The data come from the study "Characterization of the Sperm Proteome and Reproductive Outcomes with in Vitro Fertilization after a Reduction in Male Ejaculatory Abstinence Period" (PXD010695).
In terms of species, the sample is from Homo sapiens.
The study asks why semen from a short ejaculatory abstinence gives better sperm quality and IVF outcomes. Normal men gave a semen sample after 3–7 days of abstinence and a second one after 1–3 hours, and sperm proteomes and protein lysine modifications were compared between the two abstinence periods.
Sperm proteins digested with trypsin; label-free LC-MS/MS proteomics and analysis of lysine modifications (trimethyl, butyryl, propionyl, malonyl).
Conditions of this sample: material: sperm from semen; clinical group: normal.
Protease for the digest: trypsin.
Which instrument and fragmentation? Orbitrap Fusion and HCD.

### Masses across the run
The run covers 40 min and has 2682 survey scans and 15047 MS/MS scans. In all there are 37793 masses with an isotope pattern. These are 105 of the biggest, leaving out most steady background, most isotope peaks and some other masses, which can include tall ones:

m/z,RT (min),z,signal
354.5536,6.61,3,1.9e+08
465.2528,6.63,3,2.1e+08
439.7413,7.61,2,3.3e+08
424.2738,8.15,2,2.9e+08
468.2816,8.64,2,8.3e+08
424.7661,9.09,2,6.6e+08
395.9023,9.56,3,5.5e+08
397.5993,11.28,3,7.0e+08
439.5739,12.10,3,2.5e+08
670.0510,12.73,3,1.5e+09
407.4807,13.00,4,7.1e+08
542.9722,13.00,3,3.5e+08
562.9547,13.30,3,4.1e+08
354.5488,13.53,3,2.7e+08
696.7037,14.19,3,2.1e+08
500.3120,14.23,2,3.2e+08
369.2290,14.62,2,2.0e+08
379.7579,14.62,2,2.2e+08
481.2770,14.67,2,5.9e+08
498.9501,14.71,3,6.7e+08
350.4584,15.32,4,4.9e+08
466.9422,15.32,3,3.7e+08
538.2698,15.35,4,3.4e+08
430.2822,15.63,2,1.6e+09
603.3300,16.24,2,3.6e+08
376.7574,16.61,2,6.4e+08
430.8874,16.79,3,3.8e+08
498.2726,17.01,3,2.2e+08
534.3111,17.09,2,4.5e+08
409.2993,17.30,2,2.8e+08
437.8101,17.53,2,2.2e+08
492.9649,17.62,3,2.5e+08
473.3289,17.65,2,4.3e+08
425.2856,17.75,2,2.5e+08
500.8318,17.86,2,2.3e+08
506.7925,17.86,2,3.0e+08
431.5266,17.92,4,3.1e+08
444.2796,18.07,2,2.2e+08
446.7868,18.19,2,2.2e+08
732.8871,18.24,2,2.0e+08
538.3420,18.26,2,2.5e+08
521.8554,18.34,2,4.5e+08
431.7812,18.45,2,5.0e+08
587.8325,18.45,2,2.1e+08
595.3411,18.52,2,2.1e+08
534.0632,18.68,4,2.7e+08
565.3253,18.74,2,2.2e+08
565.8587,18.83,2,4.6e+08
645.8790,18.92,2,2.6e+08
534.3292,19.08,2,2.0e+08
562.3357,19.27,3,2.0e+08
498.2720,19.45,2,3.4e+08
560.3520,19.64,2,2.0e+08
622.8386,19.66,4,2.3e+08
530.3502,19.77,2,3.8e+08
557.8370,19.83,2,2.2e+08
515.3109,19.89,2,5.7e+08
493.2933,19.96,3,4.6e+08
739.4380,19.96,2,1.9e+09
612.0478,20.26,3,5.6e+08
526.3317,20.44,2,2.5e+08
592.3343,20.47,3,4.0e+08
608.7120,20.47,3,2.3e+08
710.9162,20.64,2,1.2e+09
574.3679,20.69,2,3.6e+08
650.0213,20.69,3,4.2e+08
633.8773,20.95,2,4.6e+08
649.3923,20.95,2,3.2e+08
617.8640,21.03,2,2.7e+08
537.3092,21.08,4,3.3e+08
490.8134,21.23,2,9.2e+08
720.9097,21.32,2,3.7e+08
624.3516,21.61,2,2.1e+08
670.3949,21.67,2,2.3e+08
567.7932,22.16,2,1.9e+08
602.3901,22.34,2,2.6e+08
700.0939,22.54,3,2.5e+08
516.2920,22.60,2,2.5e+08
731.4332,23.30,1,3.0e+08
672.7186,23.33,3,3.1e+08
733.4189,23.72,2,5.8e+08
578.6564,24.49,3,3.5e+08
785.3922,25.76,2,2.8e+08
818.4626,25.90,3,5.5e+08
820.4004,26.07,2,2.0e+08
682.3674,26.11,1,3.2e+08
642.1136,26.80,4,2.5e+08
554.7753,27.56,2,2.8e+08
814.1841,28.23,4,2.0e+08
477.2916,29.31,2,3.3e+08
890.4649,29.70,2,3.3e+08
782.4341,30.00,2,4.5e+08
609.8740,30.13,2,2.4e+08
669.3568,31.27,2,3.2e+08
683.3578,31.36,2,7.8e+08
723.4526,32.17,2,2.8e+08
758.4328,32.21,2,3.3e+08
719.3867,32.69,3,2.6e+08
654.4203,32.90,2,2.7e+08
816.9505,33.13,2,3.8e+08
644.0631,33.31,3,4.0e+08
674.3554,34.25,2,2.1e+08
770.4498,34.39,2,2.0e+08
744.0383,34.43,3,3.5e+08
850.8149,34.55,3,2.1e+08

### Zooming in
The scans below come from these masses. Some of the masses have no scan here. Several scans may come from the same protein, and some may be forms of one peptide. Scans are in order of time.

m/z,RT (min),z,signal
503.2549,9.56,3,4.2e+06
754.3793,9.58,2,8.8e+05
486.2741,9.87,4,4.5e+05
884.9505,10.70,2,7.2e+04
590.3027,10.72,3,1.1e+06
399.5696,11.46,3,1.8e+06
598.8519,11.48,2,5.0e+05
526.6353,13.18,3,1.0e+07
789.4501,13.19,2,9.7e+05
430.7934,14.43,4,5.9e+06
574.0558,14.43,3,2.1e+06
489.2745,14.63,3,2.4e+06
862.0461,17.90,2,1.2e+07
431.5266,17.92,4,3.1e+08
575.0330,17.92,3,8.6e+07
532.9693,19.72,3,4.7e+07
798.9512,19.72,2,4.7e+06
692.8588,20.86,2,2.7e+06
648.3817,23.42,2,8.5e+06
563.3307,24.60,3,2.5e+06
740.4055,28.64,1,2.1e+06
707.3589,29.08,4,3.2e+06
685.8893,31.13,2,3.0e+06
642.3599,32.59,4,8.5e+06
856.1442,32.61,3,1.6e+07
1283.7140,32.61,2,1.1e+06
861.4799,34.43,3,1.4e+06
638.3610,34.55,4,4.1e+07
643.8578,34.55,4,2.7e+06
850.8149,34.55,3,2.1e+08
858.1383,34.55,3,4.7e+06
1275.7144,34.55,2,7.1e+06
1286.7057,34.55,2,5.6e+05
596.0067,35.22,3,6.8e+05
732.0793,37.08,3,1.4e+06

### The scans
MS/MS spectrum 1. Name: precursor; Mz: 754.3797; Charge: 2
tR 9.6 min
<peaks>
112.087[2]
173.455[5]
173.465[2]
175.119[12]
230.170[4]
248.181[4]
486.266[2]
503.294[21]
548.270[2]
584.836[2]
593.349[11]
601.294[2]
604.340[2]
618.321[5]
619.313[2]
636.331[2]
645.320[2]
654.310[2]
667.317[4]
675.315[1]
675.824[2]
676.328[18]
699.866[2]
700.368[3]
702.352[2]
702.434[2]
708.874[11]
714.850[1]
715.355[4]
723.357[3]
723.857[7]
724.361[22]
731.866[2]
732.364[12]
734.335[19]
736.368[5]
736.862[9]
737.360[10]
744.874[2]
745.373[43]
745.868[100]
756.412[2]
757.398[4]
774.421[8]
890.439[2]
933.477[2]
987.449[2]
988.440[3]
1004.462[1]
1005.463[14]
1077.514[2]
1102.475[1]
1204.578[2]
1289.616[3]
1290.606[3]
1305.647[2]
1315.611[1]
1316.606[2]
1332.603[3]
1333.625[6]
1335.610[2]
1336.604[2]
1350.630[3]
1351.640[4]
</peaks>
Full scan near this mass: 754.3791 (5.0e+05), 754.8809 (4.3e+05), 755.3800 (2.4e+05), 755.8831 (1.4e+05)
Call: [TMT6plex]-GTC[Carbamidomethyl]ADRDNLTR
P(correct): 0.99
From: Caspase-6 (CASP6, P55212)
Explained peaks: 175.119 (y1) | 503.294 (y4) | 618.321 (y5) | 774.421 (y6) | 548.270 (b3) | 619.313 (b4) | 734.335 (b5) | 890.439 (b6) | 1005.463 (b7) | 1333.625 (b10) | 667.317 (b10++) | 486.266 (y4-NH3) | 756.412 (y6-H2O) | 757.398 (y6-NH3) | 601.294 (b4-H2O) | 987.449 (b7-H2O) | 988.440 (b7-NH3) | 1102.475 (b8-NH3) | 1316.606 (b10-NH3) | 1305.647 (a10) | 745.373 (parent-H2O++) | 745.868 (parent-NH3++) | 112.087 (R-NH3 immonium) | 230.170 (whole tag)

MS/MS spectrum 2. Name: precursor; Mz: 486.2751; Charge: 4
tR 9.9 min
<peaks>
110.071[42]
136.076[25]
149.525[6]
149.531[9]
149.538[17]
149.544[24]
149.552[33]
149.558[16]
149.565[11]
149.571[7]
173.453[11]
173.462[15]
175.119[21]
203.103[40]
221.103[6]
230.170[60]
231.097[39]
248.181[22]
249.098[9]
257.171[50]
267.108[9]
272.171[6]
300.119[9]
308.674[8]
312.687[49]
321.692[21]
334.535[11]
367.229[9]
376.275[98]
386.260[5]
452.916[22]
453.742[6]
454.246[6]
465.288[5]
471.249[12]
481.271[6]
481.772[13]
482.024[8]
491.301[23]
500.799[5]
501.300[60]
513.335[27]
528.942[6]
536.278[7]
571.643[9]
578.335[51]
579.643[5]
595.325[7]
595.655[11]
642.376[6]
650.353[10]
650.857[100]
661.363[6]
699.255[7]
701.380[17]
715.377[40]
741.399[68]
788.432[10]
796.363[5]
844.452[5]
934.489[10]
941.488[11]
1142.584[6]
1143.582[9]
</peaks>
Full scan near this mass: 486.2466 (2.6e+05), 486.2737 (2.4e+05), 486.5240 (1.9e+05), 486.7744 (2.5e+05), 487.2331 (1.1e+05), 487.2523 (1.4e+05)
Call: [TMT6plex]-HGGYK[TMT6plex]PSDEHK[TMT6plex]
P(correct): 0.99
From: Creatine kinase B-type (CKB, P12277)
Explained peaks: 376.275 (y1) | 513.335 (y2) | 257.171 (y2++) | 642.376 (y3) | 321.692 (y3++) | 941.488 (y6) | 471.249 (y6++) | 788.432 (y10++) | 367.229 (b1) | 481.271 (b3) | 501.300 (b5++) | 334.535 (b5+++) | 650.857 (b8++) | 715.377 (b9++) | 312.687 (y3-H2O++) | 481.772 (parent-H2O++++) | 249.098 (internal EH-H2O) | 267.108 (internal EH) | 300.119 (internal PSD) | 110.071 (H immonium) | 136.076 (Y immonium) | 230.170 (whole tag) | 482.024 (parent-H2O++++ isotope)

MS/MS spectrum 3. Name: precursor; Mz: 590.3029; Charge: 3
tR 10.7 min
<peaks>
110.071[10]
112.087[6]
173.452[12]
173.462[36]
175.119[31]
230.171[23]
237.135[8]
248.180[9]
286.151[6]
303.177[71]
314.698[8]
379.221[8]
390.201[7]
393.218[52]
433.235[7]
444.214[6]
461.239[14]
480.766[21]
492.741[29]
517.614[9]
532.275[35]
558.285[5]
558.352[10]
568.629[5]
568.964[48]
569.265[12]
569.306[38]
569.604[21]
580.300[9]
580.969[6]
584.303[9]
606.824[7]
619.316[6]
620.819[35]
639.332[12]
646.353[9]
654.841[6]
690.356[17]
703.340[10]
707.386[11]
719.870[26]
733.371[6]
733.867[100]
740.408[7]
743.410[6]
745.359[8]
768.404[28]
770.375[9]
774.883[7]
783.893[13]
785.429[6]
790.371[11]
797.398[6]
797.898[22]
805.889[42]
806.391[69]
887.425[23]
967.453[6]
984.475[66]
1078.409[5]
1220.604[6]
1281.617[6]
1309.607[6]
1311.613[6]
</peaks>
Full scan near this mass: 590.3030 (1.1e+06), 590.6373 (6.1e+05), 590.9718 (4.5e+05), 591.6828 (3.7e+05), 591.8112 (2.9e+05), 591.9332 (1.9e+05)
Call: [TMT6plex]-C[Carbamidomethyl]AAPRPPSSSPEQR
P(correct): 0.99
From: Serine/threonine-protein phosphatase 6 regulatory subunit 3 (PPP6R3, Q5H9R7)
Explained peaks: 175.119 (y1) | 303.177 (y2) | 703.340 (y6) | 790.371 (y7) | 887.425 (y8) | 444.214 (y8++) | 984.475 (y9) | 492.741 (y9++) | 619.316 (y11++) | 654.841 (y12++) | 690.356 (y13++) | 390.201 (b1) | 461.239 (b2) | 532.275 (b3) | 785.429 (b5) | 393.218 (b5++) | 620.819 (b10++) | 733.867 (b12++) | 797.898 (b13++) | 286.151 (y2-NH3) | 967.453 (y9-NH3) | 1220.604 (y11-NH3) | 768.404 (b5-NH3) | 584.303 (parent-H2O+++) | 112.087 (R-NH3 immonium) | 230.171 (whole tag)

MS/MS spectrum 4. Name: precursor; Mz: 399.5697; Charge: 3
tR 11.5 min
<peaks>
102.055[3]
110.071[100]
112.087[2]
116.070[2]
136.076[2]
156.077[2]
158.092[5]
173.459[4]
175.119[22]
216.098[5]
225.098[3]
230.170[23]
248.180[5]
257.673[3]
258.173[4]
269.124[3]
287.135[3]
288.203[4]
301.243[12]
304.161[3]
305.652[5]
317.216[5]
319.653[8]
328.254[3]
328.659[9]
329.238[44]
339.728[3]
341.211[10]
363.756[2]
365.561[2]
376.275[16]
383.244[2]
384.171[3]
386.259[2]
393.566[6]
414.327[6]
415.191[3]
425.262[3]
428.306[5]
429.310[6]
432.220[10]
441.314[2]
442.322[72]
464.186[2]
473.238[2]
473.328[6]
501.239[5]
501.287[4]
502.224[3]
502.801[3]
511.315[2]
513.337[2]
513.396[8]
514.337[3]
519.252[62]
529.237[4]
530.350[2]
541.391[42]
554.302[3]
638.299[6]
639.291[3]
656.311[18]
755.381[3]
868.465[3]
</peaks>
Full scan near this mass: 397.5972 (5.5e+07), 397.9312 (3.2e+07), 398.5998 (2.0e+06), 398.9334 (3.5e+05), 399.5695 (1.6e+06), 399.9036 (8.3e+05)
Call: [TMT6plex]-VLVHSQER
P(correct): 0.99
From: NBPF family member NBPF26 (NBPF26, B4DH59) (or a close relative)
Explained peaks: 175.119 (y1) | 304.161 (y2) | 432.220 (y3) | 519.252 (y4) | 656.311 (y5) | 328.659 (y5++) | 755.381 (y6) | 868.465 (y7) | 329.238 (b1) | 442.322 (b2) | 541.391 (b3) | 339.728 (b4++) | 383.244 (b5++) | 158.092 (y1-NH3) | 287.135 (y2-NH3) | 415.191 (y3-NH3) | 501.239 (y4-H2O) | 502.224 (y4-NH3) | 638.299 (y5-H2O) | 639.291 (y5-NH3) | 319.653 (y5-H2O++) | 301.243 (a1) | 414.327 (a2) | 513.396 (a3) | 393.566 (parent-H2O+++) | 216.098 (internal SQ) | 225.098 (internal HS) | 102.055 (E immonium) | 110.071 (H immonium) | 112.087 (R-NH3 immonium) | 230.170 (whole tag)

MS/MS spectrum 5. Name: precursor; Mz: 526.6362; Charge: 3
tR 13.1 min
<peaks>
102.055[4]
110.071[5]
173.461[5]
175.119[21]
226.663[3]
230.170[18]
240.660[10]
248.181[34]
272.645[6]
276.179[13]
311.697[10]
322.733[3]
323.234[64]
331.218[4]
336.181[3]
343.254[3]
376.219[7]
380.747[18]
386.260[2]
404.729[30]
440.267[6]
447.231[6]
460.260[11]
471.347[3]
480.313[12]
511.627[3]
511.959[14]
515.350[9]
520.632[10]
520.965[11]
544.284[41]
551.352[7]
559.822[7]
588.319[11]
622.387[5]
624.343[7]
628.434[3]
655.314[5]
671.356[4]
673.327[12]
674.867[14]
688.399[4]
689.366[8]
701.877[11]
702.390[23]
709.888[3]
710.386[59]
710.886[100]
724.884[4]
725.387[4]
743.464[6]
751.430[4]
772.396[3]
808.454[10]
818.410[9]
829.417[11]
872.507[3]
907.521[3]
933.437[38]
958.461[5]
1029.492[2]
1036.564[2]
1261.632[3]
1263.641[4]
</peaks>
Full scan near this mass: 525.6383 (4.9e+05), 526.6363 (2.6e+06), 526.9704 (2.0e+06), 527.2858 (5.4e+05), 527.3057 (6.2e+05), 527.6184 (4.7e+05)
Call: [TMT6plex]-TEQTEDLK[TMT6plex]R
P(correct): 0.99
From: Serine/threonine-protein phosphatase CPPED1 (CPPED1, Q9BRF8)
Explained peaks: 175.119 (y1) | 323.234 (y3++) | 380.747 (y4++) | 559.822 (y7++) | 624.343 (y8++) | 331.218 (b1) | 460.260 (b2) | 588.319 (b3) | 689.366 (b4) | 818.410 (b5) | 933.437 (b6) | 702.390 (b8++) | 515.350 (y2-NH3) | 628.434 (y3-NH3) | 743.464 (y4-NH3) | 872.507 (y5-NH3) | 671.356 (b4-H2O) | 1029.492 (b7-NH3) | 520.632 (parent-H2O+++) | 102.055 (E immonium) | 230.170 (whole tag) | 520.965 (parent-H2O+++ isotope)
Looks chimeric with: [TMT6plex]-LHAAEGVEPGSQR [z=3] - 447.231 (y4) | 480.313 (b2) | 544.284 (y5) | 551.352 (b3) | 622.387 (b4) | 673.327 (y6) | 751.430 (b5) | 772.396 (y7) | 808.454 (b6) | 829.417 (y8) | 907.521 (b7) | 958.461 (y9) | 1036.564 (b8)

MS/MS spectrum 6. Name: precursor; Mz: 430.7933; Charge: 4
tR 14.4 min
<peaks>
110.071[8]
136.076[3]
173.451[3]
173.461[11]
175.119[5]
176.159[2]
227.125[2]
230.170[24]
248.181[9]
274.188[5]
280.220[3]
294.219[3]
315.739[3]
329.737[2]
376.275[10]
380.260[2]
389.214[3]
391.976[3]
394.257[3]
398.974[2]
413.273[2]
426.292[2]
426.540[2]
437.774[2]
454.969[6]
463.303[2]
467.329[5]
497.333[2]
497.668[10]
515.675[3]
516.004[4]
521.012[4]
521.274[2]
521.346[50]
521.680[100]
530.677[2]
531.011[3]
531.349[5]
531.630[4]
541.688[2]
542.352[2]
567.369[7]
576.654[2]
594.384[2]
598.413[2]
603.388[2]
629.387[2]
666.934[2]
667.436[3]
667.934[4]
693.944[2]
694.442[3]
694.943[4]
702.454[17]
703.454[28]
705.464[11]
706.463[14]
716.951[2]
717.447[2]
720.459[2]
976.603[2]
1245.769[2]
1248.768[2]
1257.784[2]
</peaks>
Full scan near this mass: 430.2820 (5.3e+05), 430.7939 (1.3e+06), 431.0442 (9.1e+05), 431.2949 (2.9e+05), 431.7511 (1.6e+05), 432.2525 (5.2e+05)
Call: [TMT6plex]-K[TMT6plex]AESLK[TMT6plex]K[TMT6plex]
P(correct): 0.90
From: Alanine--tRNA ligase, cytoplasmic (AARS1, P49588)
Explained peaks: 376.275 (y1) | 467.329 (y4++) | 567.369 (y6++) | 294.219 (b1++) | 329.737 (b2++) | 394.257 (b3++) | 437.774 (b4++) | 426.292 (parent-H2O++++) | 426.540 (parent-NH3++++) | 230.170 (whole tag)

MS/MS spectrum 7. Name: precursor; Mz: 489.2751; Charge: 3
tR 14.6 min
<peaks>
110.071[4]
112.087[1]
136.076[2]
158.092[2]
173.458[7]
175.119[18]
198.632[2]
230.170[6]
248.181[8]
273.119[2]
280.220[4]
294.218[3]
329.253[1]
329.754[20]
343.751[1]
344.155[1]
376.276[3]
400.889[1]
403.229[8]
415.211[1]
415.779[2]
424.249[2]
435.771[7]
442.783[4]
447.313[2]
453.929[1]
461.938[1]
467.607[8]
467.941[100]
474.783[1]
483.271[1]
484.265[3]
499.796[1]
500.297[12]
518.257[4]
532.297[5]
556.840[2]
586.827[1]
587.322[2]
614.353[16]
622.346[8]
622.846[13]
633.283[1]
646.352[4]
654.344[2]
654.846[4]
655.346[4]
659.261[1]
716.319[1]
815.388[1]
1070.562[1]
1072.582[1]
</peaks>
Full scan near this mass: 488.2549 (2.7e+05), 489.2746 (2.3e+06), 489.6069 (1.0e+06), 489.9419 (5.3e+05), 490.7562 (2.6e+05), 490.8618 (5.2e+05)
Call: [TMT6plex]-K[TMT6plex]VM[Oxidation]DDLDR
P(correct): 0.99
From: Alanine--tRNA ligase, cytoplasmic (AARS1, P49588)
Explained peaks: 175.119 (y1) | 403.229 (y3) | 518.257 (y4) | 633.283 (y5) | 294.218 (b1++) | 343.751 (b2++) | 474.783 (b4++) | 532.297 (b5++) | 646.352 (b7++) | 158.092 (y1-NH3) | 273.119 (y2-NH3) | 716.319 (y6-CH4SO) | 815.388 (y7-CH4SO) | 467.941 (parent-CH4SO+++) | 483.271 (parent-H2O+++) | 112.087 (R-NH3 immonium) | 230.170 (whole tag)

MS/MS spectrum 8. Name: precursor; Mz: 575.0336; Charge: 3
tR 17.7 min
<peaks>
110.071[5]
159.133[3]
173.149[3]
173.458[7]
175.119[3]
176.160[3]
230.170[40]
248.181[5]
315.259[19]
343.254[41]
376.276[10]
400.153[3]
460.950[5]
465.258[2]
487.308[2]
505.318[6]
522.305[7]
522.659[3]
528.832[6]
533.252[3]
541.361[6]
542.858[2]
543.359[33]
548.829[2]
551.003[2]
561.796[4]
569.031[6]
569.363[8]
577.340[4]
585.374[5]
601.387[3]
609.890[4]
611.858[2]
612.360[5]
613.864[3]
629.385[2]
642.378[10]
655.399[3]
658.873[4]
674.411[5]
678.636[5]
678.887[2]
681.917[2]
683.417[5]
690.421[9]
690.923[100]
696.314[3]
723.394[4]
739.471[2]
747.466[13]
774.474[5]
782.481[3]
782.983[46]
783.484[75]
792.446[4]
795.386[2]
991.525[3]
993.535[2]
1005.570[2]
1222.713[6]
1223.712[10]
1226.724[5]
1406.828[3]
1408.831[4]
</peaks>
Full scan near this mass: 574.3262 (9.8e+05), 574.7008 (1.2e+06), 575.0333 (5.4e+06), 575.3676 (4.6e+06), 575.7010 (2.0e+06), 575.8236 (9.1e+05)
Call: [TMT6plex]-LPNLGK[TMT6plex]HEK[TMT6plex]
P(correct): 0.99
From: Creatine kinase B-type (CKB, P12277)
Explained peaks: 376.276 (y1) | 505.318 (y2) | 642.378 (y3) | 528.832 (y5++) | 585.374 (y6++) | 690.923 (y8++) | 460.950 (y8+++) | 343.254 (b1) | 541.361 (b6++) | 609.890 (b7++) | 674.411 (b8++) | 487.308 (y2-H2O) | 681.917 (y8-H2O++) | 315.259 (a1) | 569.031 (parent-H2O+++) | 569.363 (parent-NH3+++) | 739.471 (internal PNLGK[TMT6plex]) | 110.071 (H immonium) | 230.170 (whole tag)

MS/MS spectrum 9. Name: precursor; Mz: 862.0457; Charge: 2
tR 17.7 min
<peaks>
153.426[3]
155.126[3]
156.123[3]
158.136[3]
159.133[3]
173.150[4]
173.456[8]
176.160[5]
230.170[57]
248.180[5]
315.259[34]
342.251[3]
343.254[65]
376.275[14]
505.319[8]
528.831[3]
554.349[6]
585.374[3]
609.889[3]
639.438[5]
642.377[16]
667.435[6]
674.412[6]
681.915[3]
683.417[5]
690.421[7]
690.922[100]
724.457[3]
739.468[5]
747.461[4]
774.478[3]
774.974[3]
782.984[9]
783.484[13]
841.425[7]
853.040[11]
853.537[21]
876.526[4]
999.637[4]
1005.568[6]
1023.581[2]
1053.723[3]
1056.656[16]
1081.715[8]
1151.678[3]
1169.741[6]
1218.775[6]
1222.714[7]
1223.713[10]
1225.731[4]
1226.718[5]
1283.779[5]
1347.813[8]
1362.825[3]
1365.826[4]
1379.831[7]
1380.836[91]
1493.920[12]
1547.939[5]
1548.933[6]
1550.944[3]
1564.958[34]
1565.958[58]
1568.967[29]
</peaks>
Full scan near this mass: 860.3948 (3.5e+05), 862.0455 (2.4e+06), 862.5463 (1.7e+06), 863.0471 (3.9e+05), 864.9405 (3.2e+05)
Same neutral mass as scan 8, at another charge and at about the same time. The peaks in common include that scan's b7++, b8++, y1, y2, y3, y5++, y6++ and y8++.
Call: [TMT6plex]-LPNLGK[TMT6plex]HEK[TMT6plex]
P(correct): 0.99
From: Creatine kinase B-type (CKB, P12277)
Explained peaks: 376.275 (y1) | 505.319 (y2) | 642.377 (y3) | 999.637 (y4) | 1056.656 (y5) | 528.831 (y5++) | 1169.741 (y6) | 585.374 (y6++) | 1283.779 (y7) | 1380.836 (y8) | 690.922 (y8++) | 343.254 (b1) | 554.349 (b3) | 667.435 (b4) | 724.457 (b5) | 1081.715 (b6) | 1218.775 (b7) | 609.889 (b7++) | 1347.813 (b8) | 674.412 (b8++) | 1362.825 (y8-H2O) | 681.915 (y8-H2O++) | 315.259 (a1) | 639.438 (a4) | 1053.723 (a6) | 853.040 (parent-H2O++) | 853.537 (parent-NH3++) | 739.468 (internal PNLGK[TMT6plex]) | 876.526 (internal PNLGK[TMT6plex]H) | 230.170 (whole tag)

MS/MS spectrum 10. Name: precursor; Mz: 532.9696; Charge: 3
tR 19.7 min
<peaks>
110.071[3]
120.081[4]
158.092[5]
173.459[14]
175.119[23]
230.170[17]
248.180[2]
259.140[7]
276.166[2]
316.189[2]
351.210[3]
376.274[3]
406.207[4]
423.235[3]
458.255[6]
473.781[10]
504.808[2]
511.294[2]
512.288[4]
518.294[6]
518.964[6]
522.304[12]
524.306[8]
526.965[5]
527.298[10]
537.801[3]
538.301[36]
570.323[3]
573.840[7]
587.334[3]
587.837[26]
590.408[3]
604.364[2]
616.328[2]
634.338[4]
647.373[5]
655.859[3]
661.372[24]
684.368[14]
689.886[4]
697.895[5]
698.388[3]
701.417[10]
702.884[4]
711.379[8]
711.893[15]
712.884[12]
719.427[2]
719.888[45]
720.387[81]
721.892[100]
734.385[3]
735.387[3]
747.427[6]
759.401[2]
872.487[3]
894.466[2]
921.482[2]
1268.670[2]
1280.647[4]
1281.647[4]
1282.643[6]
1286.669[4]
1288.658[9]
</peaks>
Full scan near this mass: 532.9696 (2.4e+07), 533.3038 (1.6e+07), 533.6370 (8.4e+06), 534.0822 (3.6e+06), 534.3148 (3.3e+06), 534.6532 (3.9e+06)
Call: [TMT6plex]-GGNMK[TMT6plex]EVFTR
P(correct): 0.99
From: Creatine kinase B-type (CKB, P12277)
Explained peaks: 175.119 (y1) | 276.166 (y2) | 423.235 (y3) | 522.304 (y4) | 504.808 (y6++) | 570.323 (y7++) | 655.859 (y9++) | 458.255 (b3) | 473.781 (b5++) | 538.301 (b6++) | 587.837 (b7++) | 661.372 (b8++) | 711.893 (b9++) | 158.092 (y1-NH3) | 259.140 (y2-NH3) | 406.207 (y3-NH3) | 702.884 (b9-H2O++) | 526.965 (parent-H2O+++) | 527.298 (parent-NH3+++) | 120.081 (F immonium) | 230.170 (whole tag)

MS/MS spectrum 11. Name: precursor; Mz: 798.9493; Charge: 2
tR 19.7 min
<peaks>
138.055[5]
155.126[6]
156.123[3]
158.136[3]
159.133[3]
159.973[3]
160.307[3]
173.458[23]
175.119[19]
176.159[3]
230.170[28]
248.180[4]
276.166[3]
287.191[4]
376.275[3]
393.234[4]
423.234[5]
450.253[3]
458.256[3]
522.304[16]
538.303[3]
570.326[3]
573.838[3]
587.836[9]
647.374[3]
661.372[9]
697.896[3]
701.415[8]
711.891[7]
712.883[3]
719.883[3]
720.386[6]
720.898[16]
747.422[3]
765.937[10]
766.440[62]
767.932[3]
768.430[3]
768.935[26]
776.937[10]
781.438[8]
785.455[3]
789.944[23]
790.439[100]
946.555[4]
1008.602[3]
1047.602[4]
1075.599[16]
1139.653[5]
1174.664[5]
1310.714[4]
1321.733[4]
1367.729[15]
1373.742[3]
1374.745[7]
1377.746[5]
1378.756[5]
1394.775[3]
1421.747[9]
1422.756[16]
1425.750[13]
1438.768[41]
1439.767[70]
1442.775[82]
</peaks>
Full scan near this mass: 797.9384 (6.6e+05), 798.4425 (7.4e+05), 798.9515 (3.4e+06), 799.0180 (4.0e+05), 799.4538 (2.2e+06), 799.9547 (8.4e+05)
The same neutral mass as scan 10, in a different charge state and at about the same time. Shared peaks include that scan's b7++, b8++, b9++, y1, y2, y3, y4 and y7++.
Call: [TMT6plex]-GGNMK[TMT6plex]EVFTR
P(correct): 0.99
From: Creatine kinase B-type (CKB, P12277)
Explained peaks: 175.119 (y1) | 276.166 (y2) | 423.234 (y3) | 522.304 (y4) | 1008.602 (y6) | 1139.653 (y7) | 570.326 (y7++) | 1310.714 (y9) | 287.191 (b1) | 458.256 (b3) | 946.555 (b5) | 1075.599 (b6) | 538.303 (b6++) | 1174.664 (b7) | 587.836 (b7++) | 1321.733 (b8) | 661.372 (b8++) | 711.891 (b9++) | 1047.602 (a6) | 789.944 (parent-H2O++) | 790.439 (parent-NH3++) | 230.170 (whole tag)

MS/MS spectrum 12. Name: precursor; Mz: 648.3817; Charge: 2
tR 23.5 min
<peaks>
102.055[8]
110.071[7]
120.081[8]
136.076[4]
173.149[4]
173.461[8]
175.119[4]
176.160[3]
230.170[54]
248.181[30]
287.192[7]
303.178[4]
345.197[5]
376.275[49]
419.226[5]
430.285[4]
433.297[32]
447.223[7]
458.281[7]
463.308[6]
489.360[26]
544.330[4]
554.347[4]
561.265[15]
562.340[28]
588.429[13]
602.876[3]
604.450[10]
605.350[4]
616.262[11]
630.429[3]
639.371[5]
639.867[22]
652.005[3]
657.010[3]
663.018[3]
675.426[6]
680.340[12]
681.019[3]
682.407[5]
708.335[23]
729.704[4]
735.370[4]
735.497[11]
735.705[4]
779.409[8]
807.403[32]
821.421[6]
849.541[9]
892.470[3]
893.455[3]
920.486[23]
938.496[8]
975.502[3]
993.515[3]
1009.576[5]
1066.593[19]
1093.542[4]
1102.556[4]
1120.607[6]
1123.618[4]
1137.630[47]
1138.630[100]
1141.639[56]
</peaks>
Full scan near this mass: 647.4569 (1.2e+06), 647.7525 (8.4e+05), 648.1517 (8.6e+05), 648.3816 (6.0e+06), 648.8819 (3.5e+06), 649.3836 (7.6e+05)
Call: [TMT6plex]-GC[Carbamidomethyl]NFVLK[TMT6plex]
P(correct): 0.99
From: 4'-phosphopantetheine phosphatase (PANK4, Q9NVE7)
Explained peaks: 376.275 (y1) | 489.360 (y2) | 588.429 (y3) | 735.497 (y4) | 849.541 (y5) | 1009.576 (y6) | 287.192 (b1) | 447.223 (b2) | 561.265 (b3) | 708.335 (b4) | 807.403 (b5) | 920.486 (b6) | 419.226 (a2) | 680.340 (a4) | 779.409 (a5) | 639.371 (parent-H2O++) | 639.867 (parent-NH3++) | 120.081 (F immonium) | 230.170 (whole tag)

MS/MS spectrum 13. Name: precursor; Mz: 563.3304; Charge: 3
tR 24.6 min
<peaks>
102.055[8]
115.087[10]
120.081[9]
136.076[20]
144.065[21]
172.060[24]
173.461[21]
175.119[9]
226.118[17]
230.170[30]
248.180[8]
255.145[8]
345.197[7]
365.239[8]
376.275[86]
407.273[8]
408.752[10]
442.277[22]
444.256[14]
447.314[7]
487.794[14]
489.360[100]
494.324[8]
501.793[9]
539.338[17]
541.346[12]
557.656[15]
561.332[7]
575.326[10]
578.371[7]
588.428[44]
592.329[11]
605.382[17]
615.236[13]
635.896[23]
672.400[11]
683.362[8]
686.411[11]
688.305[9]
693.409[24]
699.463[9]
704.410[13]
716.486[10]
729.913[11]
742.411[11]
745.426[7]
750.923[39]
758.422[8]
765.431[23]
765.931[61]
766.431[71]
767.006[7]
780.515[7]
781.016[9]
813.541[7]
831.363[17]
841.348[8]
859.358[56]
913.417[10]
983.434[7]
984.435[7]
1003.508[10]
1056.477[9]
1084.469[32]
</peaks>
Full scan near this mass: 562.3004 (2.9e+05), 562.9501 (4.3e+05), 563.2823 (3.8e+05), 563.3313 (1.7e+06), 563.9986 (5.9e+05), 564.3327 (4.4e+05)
Call: [TMT6plex]-DK[TMT6plex]NWFYK[TMT6plex]
P(correct): 0.95
From: Protein CIMAP1C (CIMAP1C, Q8IXM7)
Explained peaks: 376.275 (y1) | 539.338 (y2) | 686.411 (y3) | 672.400 (y6++) | 345.197 (b1) | 408.752 (b3++) | 501.793 (b4++) | 575.326 (b5++) | 557.656 (parent-NH3+++) | 120.081 (F immonium) | 136.076 (Y immonium) | 230.170 (whole tag)
Looks chimeric with: [TMT6plex]-TFNM[Oxidation]DEYVGLPR [z=3] - 175.119 (y1) | 442.277 (y4) | 541.346 (y5) | 592.329 (b3) | 704.410 (y6) | 983.434 (b6)

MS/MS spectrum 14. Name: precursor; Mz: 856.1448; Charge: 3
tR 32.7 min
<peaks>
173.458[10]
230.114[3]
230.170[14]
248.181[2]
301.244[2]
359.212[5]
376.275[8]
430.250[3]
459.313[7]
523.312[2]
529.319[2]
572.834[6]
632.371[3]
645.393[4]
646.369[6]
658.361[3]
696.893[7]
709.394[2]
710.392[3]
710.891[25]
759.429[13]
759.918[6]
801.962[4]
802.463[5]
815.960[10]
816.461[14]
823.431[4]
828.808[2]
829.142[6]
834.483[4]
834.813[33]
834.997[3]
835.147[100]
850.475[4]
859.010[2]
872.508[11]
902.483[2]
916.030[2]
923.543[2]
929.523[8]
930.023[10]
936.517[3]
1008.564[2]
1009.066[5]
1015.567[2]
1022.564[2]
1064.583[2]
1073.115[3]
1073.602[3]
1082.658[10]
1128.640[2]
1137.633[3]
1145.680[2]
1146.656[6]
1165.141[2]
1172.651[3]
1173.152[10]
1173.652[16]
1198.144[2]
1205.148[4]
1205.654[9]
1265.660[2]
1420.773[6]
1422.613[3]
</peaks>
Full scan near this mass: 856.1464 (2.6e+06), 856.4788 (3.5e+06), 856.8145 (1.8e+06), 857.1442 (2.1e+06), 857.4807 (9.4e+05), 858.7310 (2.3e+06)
Call: [TMT6plex]-EAVEK[TMT6plex]EFEPLLNWM[Oxidation]K[TMT6plex]
P(correct): 0.99
From: Endoplasmin (HSP90B1, P14625)
Explained peaks: 376.275 (y1) | 523.312 (y2) | 709.394 (y3) | 823.431 (y4) | 936.517 (y5) | 1146.656 (y7) | 359.212 (b1) | 430.250 (b2) | 529.319 (b3) | 658.361 (b4) | 572.834 (b6++) | 646.369 (b7++) | 1420.773 (b8) | 710.891 (b8++) | 815.960 (b10++) | 872.508 (b11++) | 929.523 (b12++) | 1022.564 (b13++) | 459.313 (y2-CH4SO) | 645.393 (y3-CH4SO) | 1082.658 (y7-CH4SO) | 834.813 (parent-CH4SO+++) | 850.475 (parent-NH3+++) | 230.170 (whole tag) | 816.461 (b10++ isotope) | 930.023 (b12++ isotope)

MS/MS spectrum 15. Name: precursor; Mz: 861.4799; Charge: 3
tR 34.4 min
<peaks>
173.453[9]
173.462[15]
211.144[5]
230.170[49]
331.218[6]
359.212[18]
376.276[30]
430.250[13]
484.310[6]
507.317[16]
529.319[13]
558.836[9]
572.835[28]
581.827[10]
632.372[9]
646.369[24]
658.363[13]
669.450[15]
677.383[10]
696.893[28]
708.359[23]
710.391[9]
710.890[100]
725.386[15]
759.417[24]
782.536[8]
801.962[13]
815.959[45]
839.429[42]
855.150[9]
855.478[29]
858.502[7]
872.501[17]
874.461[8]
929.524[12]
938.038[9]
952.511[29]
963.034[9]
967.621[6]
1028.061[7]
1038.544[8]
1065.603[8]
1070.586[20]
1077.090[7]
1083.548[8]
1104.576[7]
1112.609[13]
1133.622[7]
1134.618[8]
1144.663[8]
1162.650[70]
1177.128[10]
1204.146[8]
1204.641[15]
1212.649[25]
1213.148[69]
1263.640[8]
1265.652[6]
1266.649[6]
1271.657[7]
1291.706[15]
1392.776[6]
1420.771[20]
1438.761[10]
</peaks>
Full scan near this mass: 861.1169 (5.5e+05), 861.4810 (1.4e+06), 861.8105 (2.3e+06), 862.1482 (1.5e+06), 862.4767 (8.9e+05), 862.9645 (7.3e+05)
Relative to scan 14, this peptide measures about 16.01 Da heavier. The peaks in common include that scan's b6++, b7++, b8, b8++, b10++, b11++, b12++ and y1. Moved by the same mass: scan 14's y3 to 725.386, y4 to 839.429, y5 to 952.511, y7 to 1162.650.
Call: [TMT6plex]-EAVEK[TMT6plex]EFEPLLNW[Dioxidation]MK[TMT6plex]
P(correct): 0.90
From: Endoplasmin (HSP90B1, P14625)
Explained peaks: 376.276 (y1) | 507.317 (y2) | 725.386 (y3) | 839.429 (y4) | 952.511 (y5) | 1065.603 (y6) | 1162.650 (y7) | 581.827 (y7++) | 1438.761 (y9) | 963.034 (y11++) | 1077.090 (y13++) | 1112.609 (y14++) | 359.212 (b1) | 430.250 (b2) | 529.319 (b3) | 658.363 (b4) | 1144.663 (b6) | 572.835 (b6++) | 646.369 (b7++) | 1420.771 (b8) | 710.890 (b8++) | 759.417 (b9++) | 815.959 (b10++) | 872.501 (b11++) | 929.524 (b12++) | 708.359 (y3-NH3) | 331.218 (a1) | 1392.776 (a8) | 855.478 (parent-H2O+++) | 1291.706 (parent++) | 211.144 (internal PL) | 230.170 (whole tag)

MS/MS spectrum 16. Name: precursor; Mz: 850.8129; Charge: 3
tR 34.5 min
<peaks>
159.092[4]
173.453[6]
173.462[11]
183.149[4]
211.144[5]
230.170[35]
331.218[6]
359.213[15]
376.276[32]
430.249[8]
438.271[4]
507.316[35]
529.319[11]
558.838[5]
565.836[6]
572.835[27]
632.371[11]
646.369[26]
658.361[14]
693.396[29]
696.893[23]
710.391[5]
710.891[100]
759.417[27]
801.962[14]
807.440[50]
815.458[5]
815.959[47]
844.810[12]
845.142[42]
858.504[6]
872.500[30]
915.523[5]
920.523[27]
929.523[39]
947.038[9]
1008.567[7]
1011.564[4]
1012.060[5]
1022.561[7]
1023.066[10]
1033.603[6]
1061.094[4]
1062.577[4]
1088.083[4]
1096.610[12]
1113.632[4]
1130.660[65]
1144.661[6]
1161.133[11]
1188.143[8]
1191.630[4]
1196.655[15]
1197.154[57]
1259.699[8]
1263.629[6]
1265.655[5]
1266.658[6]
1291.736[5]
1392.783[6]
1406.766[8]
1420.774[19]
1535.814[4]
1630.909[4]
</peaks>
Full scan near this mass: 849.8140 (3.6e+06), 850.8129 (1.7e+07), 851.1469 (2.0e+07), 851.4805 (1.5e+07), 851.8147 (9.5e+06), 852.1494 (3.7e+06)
Against scan 14, this peptide measures about 16.00 Da lighter. The peaks in common include scan 14's b7++, b8, b8++, b10++, b11++, b12++, b13++ and y1. Shifted by that mass: that scan's y2 to 507.316, y3 to 693.396, y4 to 807.440, y5 to 920.523, y7 to 1130.660.
Call: [TMT6plex]-EAVEK[TMT6plex]EFEPLLNWMK[TMT6plex]
P(correct): 0.99
From: Endoplasmin (HSP90B1, P14625)
Explained peaks: 376.276 (y1) | 507.316 (y2) | 693.396 (y3) | 807.440 (y4) | 920.523 (y5) | 1033.603 (y6) | 1130.660 (y7) | 565.836 (y7++) | 1259.699 (y8) | 1406.766 (y9) | 1535.814 (y10) | 947.038 (y11++) | 1011.564 (y12++) | 1061.094 (y13++) | 1096.610 (y14++) | 359.213 (b1) | 430.249 (b2) | 529.319 (b3) | 658.361 (b4) | 1144.661 (b6) | 572.835 (b6++) | 1291.736 (b7) | 646.369 (b7++) | 1420.774 (b8) | 710.891 (b8++) | 759.417 (b9++) | 1630.909 (b10) | 815.959 (b10++) | 872.500 (b11++) | 929.523 (b12++) | 1022.561 (b13++) | 1088.083 (b14++) | 1113.632 (y7-NH3) | 331.218 (a1) | 1392.783 (a8) | 844.810 (parent-H2O+++) | 845.142 (parent-NH3+++) | 183.149 (internal PL-CO) | 211.144 (internal PL) | 438.271 (internal PLLN) | 159.092 (W immonium) | 230.170 (whole tag) | 1012.060 (y12++ isotope) | 1023.066 (b13++ isotope)

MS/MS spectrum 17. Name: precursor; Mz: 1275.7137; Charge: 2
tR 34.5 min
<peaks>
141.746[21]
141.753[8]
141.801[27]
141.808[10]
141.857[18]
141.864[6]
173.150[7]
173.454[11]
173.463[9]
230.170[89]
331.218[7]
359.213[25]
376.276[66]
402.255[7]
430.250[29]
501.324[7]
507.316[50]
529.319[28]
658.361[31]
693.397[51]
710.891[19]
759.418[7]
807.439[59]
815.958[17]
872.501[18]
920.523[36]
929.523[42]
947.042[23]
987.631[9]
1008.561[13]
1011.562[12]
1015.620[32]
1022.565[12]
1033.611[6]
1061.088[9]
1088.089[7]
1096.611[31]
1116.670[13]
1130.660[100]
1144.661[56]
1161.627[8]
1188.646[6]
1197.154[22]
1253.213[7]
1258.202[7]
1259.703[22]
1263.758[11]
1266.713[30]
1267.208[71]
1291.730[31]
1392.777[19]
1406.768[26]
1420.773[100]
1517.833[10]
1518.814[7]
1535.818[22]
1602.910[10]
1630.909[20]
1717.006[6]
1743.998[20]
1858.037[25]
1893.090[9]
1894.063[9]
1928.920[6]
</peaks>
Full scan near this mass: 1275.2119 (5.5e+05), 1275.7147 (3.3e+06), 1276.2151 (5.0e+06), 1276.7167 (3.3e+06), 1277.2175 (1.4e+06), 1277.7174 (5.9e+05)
The same neutral mass as scan 16, at another charge and at about the same time. The peaks in common include that scan's y7, y8, y9, y10, y11++, y12++, y13++ and y14++.
Call: [TMT6plex]-EAVEK[TMT6plex]EFEPLLNWMK[TMT6plex]
P(correct): 0.99
From: Endoplasmin (HSP90B1, P14625)
Explained peaks: 376.276 (y1) | 507.316 (y2) | 693.397 (y3) | 807.439 (y4) | 920.523 (y5) | 1033.611 (y6) | 1130.660 (y7) | 1259.703 (y8) | 1406.768 (y9) | 1535.818 (y10) | 947.042 (y11++) | 1011.562 (y12++) | 1061.088 (y13++) | 1096.611 (y14++) | 359.213 (b1) | 430.250 (b2) | 529.319 (b3) | 658.361 (b4) | 1015.620 (b5) | 1144.661 (b6) | 1291.730 (b7) | 1420.773 (b8) | 710.891 (b8++) | 1517.833 (b9) | 759.418 (b9++) | 1630.909 (b10) | 815.958 (b10++) | 1743.998 (b11) | 872.501 (b11++) | 1858.037 (b12) | 929.523 (b12++) | 1022.565 (b13++) | 1088.089 (b14++) | 331.218 (a1) | 402.255 (a2) | 501.324 (a3) | 987.631 (a5) | 1116.670 (a6) | 1392.777 (a8) | 1602.910 (a10) | 1266.713 (parent-H2O++) | 1267.208 (parent-NH3++) | 230.170 (whole tag)

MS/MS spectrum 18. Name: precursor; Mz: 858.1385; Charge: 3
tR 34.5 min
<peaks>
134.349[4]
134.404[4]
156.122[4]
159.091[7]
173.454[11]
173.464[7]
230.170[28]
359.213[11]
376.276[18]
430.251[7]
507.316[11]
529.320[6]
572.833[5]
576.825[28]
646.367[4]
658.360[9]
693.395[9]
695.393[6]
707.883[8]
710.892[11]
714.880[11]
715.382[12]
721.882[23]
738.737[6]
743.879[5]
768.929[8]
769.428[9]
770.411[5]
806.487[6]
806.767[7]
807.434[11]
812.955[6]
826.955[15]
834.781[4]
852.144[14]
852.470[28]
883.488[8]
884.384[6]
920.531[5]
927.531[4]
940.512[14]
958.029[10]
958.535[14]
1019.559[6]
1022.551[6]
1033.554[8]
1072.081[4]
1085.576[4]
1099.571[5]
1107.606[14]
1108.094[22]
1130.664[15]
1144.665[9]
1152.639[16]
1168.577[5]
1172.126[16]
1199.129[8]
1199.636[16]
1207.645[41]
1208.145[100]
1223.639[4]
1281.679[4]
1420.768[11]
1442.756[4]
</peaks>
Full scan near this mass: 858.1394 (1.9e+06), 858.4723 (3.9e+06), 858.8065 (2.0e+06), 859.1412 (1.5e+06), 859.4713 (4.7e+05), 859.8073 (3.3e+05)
Relative to scan 16, the neutral mass is about 21.98 Da heavier. Shared peaks include scan 16's b6++, b7++, y1, y2, y3, y4, y5 and y7. Moved by the same mass, divided by the ion's charge: that scan's b8 to 1442.756, b8++ to 721.882, b9++ to 770.411, b10++ to 826.955, b11++ to 883.488.
Call: [TMT6plex]-EAVEK[TMT6plex]EFEPLLNWMK[TMT6plex], carrying a sodium ion in place of a proton (+21.982 Da) at an undetermined site
P(correct): 0.90
From: Endoplasmin (HSP90B1, P14625)
Explained peaks: 376.276 (y1) | 507.316 (y2) | 693.395 (y3) | 807.434 (y4) | 920.531 (y5) | 1130.664 (y7) | 1281.679 (y8) | 714.880 (y9++) | 958.029 (y11++) | 1022.551 (y12++) | 1072.081 (y13++) | 1107.606 (y14++) | 738.737 (y14+++) | 359.213 (b1) | 430.251 (b2) | 529.320 (b3) | 658.360 (b4) | 1144.665 (b6) | 572.833 (b6++) | 646.367 (b7++) | 1442.756 (b8) | 721.882 (b8++) | 770.411 (b9++) | 826.955 (b10++) | 883.488 (b11++) | 940.512 (b12++) | 1033.554 (b13++) | 852.144 (parent-H2O+++) | 852.470 (parent-NH3+++) | 159.091 (W immonium) | 230.170 (whole tag) | 715.382 (y9++ isotope) | 958.535 (y11++ isotope)

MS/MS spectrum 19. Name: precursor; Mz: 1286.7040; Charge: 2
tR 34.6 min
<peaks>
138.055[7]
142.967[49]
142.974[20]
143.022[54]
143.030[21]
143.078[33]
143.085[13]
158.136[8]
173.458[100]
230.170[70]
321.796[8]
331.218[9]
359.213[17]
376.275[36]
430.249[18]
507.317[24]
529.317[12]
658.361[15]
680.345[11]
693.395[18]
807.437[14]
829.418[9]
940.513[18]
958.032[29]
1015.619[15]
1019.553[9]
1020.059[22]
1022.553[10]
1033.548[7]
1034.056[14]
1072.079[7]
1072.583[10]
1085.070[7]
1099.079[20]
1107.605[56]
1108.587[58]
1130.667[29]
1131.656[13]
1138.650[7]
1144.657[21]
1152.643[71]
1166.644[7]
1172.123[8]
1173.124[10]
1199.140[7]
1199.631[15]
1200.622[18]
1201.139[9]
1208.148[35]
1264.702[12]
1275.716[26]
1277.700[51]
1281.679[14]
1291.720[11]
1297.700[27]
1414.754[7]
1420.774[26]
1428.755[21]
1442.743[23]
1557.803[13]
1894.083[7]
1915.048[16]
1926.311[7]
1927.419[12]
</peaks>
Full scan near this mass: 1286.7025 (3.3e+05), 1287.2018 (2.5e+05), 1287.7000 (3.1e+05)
The same neutral mass as scan 18, in a different charge state and at about the same time. The peaks in common include scan 18's y3, y4, y7, y8, y11++, y12++, y13++ and y14++.
Call: [TMT6plex]-EAVEK[TMT6plex]EFEPLLNWMK[TMT6plex] plus a sodium ion in place of a proton (+21.982 Da), site not determined
P(correct): 0.90
From: Endoplasmin (HSP90B1, P14625)
Explained peaks: 376.275 (y1) | 507.317 (y2) | 693.395 (y3) | 807.437 (y4) | 1130.667 (y7) | 1281.679 (y8) | 1428.755 (y9) | 1557.803 (y10) | 1915.048 (y11) | 958.032 (y11++) | 1022.553 (y12++) | 1072.079 (y13++) | 1107.605 (y14++) | 359.213 (b1) | 430.249 (b2) | 529.317 (b3) | 658.361 (b4) | 1015.619 (b5) | 1144.657 (b6) | 1291.720 (b7) | 1442.743 (b8) | 940.513 (b12++) | 1033.548 (b13++) | 1099.079 (b14++) | 331.218 (a1) | 1414.754 (a8) | 1277.700 (parent-H2O++) | 230.170 (whole tag) | 1034.056 (b13++ isotope) | 1072.583 (y13++ isotope)

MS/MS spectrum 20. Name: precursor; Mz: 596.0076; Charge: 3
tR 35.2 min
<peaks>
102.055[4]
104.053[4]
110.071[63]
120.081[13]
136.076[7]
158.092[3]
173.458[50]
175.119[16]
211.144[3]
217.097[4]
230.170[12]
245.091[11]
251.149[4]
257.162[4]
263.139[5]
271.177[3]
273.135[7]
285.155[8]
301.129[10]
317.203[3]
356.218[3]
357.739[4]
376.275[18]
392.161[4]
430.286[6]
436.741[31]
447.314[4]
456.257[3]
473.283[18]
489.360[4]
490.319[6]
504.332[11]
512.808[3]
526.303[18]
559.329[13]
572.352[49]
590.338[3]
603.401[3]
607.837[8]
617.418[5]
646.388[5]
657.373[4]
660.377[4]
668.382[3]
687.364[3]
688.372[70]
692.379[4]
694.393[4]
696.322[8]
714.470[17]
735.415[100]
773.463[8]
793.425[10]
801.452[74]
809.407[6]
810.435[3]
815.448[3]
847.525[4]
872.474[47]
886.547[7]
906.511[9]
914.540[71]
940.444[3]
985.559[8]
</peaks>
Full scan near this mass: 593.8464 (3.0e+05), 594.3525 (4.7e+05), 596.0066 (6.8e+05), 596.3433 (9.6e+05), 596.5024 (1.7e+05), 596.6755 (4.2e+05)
Call: [TMT6plex]-SLEELLHYVGQLR
P(correct): 0.99
From: E3 ubiquitin-protein transferase RMND5B (RMND5B, Q96G75)
Explained peaks: 175.119 (y1) | 473.283 (y4) | 572.352 (y5) | 735.415 (y6) | 872.474 (y7) | 436.741 (y7++) | 985.559 (y8) | 317.203 (b1) | 430.286 (b2) | 559.329 (b3) | 688.372 (b4) | 801.452 (b5) | 914.540 (b6) | 526.303 (b7++) | 607.837 (b8++) | 657.373 (b9++) | 158.092 (y1-NH3) | 271.177 (y2-NH3) | 456.257 (y4-NH3) | 660.377 (a4) | 773.463 (a5) | 886.547 (a6) | 251.149 (internal LH) | 263.139 (internal YV) | 273.135 (internal HY-CO) | 285.155 (internal VGQ) | 301.129 (internal HY) | 356.218 (internal ELL) | 102.055 (E immonium) | 110.071 (H immonium) | 136.076 (Y immonium) | 230.170 (whole tag)

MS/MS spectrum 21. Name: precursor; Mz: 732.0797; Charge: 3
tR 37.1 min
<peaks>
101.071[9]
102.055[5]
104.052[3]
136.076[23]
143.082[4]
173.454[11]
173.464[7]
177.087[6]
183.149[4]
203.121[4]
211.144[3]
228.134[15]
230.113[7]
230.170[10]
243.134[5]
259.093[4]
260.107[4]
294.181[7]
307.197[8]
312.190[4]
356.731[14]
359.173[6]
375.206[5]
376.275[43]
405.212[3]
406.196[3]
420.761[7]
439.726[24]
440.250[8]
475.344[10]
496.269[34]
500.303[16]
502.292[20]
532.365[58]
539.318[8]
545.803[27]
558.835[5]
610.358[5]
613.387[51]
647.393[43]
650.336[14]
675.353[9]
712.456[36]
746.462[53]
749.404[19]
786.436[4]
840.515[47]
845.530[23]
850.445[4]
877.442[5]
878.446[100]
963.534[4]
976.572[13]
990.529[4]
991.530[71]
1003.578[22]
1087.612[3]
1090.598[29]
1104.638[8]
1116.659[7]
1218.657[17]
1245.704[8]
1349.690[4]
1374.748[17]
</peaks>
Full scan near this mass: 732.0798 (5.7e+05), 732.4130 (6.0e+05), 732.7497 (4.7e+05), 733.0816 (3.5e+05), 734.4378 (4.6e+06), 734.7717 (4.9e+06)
Call: [TMT6plex]-GFSEVELVQMVVDGVK[TMT6plex]
P(correct): 0.99
From: Creatine kinase B-type (CKB, P12277)
Explained peaks: 376.275 (y1) | 475.344 (y2) | 532.365 (y3) | 647.393 (y4) | 746.462 (y5) | 845.530 (y6) | 976.572 (y7) | 1104.638 (y8) | 650.336 (b4) | 749.404 (b5) | 878.446 (b6) | 991.530 (b7) | 1090.598 (b8) | 1218.657 (b9) | 1349.690 (b10) | 1087.612 (y8-NH3) | 850.445 (a6) | 963.534 (a7) | 228.134 (internal VQ) | 243.134 (internal EL) | 260.107 (internal QM) | 359.173 (internal VQM) | 101.071 (Q immonium) | 102.055 (E immonium) | 104.052 (M immonium) | 230.170 (whole tag)

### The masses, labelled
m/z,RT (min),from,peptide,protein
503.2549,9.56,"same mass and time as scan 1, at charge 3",[TMT6plex]-GTC[Carbamidomethyl]ADRDNLTR,CASP6
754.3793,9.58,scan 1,[TMT6plex]-GTC[Carbamidomethyl]ADRDNLTR,CASP6
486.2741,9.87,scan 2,[TMT6plex]-HGGYK[TMT6plex]PSDEHK[TMT6plex],CKB
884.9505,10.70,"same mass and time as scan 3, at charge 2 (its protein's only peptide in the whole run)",[TMT6plex]-C[Carbamidomethyl]AAPRPPSSSPEQR,PPP6R3 (rests on one peptide)
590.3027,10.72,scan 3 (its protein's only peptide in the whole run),[TMT6plex]-C[Carbamidomethyl]AAPRPPSSSPEQR,PPP6R3 (rests on one peptide)
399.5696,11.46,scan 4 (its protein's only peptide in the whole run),[TMT6plex]-VLVHSQER,NBPF26 (or a close relative) (rests on one peptide)
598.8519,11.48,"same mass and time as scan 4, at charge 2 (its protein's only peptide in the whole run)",[TMT6plex]-VLVHSQER,NBPF26 (or a close relative) (rests on one peptide)
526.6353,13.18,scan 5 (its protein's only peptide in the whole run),[TMT6plex]-TEQTEDLK[TMT6plex]R,CPPED1 (rests on one peptide)
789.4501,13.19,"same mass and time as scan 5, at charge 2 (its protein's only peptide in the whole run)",[TMT6plex]-TEQTEDLK[TMT6plex]R,CPPED1 (rests on one peptide)
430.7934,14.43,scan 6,[TMT6plex]-K[TMT6plex]AESLK[TMT6plex]K[TMT6plex],AARS1
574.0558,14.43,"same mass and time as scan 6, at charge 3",[TMT6plex]-K[TMT6plex]AESLK[TMT6plex]K[TMT6plex],AARS1
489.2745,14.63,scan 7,[TMT6plex]-K[TMT6plex]VM[Oxidation]DDLDR,AARS1
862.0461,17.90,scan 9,[TMT6plex]-LPNLGK[TMT6plex]HEK[TMT6plex],CKB
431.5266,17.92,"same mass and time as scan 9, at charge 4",[TMT6plex]-LPNLGK[TMT6plex]HEK[TMT6plex],CKB
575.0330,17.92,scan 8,[TMT6plex]-LPNLGK[TMT6plex]HEK[TMT6plex],CKB
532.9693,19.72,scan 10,[TMT6plex]-GGNMK[TMT6plex]EVFTR,CKB
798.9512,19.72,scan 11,[TMT6plex]-GGNMK[TMT6plex]EVFTR,CKB
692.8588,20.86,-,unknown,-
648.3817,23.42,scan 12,[TMT6plex]-GC[Carbamidomethyl]NFVLK[TMT6plex],PANK4
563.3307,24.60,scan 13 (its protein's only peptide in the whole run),[TMT6plex]-DK[TMT6plex]NWFYK[TMT6plex],CIMAP1C (rests on one peptide)
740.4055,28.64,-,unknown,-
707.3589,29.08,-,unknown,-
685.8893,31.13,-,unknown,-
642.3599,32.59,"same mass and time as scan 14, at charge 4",[TMT6plex]-EAVEK[TMT6plex]EFEPLLNWM[Oxidation]K[TMT6plex],HSP90B1
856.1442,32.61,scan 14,[TMT6plex]-EAVEK[TMT6plex]EFEPLLNWM[Oxidation]K[TMT6plex],HSP90B1
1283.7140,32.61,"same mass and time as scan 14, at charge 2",[TMT6plex]-EAVEK[TMT6plex]EFEPLLNWM[Oxidation]K[TMT6plex],HSP90B1
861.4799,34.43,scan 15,[TMT6plex]-EAVEK[TMT6plex]EFEPLLNW[Dioxidation]MK[TMT6plex],HSP90B1
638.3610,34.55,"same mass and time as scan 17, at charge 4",[TMT6plex]-EAVEK[TMT6plex]EFEPLLNWMK[TMT6plex],HSP90B1
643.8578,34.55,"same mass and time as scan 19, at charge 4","[TMT6plex]-EAVEK[TMT6plex]EFEPLLNWMK[TMT6plex], carrying a sodium ion in place of a proton (+21.982 Da) at an undetermined site",HSP90B1
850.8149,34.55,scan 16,[TMT6plex]-EAVEK[TMT6plex]EFEPLLNWMK[TMT6plex],HSP90B1
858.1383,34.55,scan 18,"[TMT6plex]-EAVEK[TMT6plex]EFEPLLNWMK[TMT6plex] and a sodium ion in place of a proton (+21.982 Da), position not fixed by the fragments",HSP90B1
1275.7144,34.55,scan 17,[TMT6plex]-EAVEK[TMT6plex]EFEPLLNWMK[TMT6plex],HSP90B1
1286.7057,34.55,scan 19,[TMT6plex]-EAVEK[TMT6plex]EFEPLLNWMK[TMT6plex] with a sodium ion in place of a proton (+21.982 Da); the site is not settled,HSP90B1
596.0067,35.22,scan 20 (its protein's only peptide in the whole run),[TMT6plex]-SLEELLHYVGQLR,RMND5B (rests on one peptide)
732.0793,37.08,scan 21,[TMT6plex]-GFSEVELVQMVVDGVK[TMT6plex],CKB

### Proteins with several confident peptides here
- Scans 2, 8, 9, 10, 11 and 21: 4 peptides of Creatine kinase B-type (CKB, P12277). These scans cover residues 97-107, 243-252, 299-307 and 343-358 of its 381 residues.
- Scans 6 and 7: 2 peptides of Alanine--tRNA ligase, cytoplasmic (AARS1, P49588). These scans cover residues 766-772 and 824-831 of its 968 residues.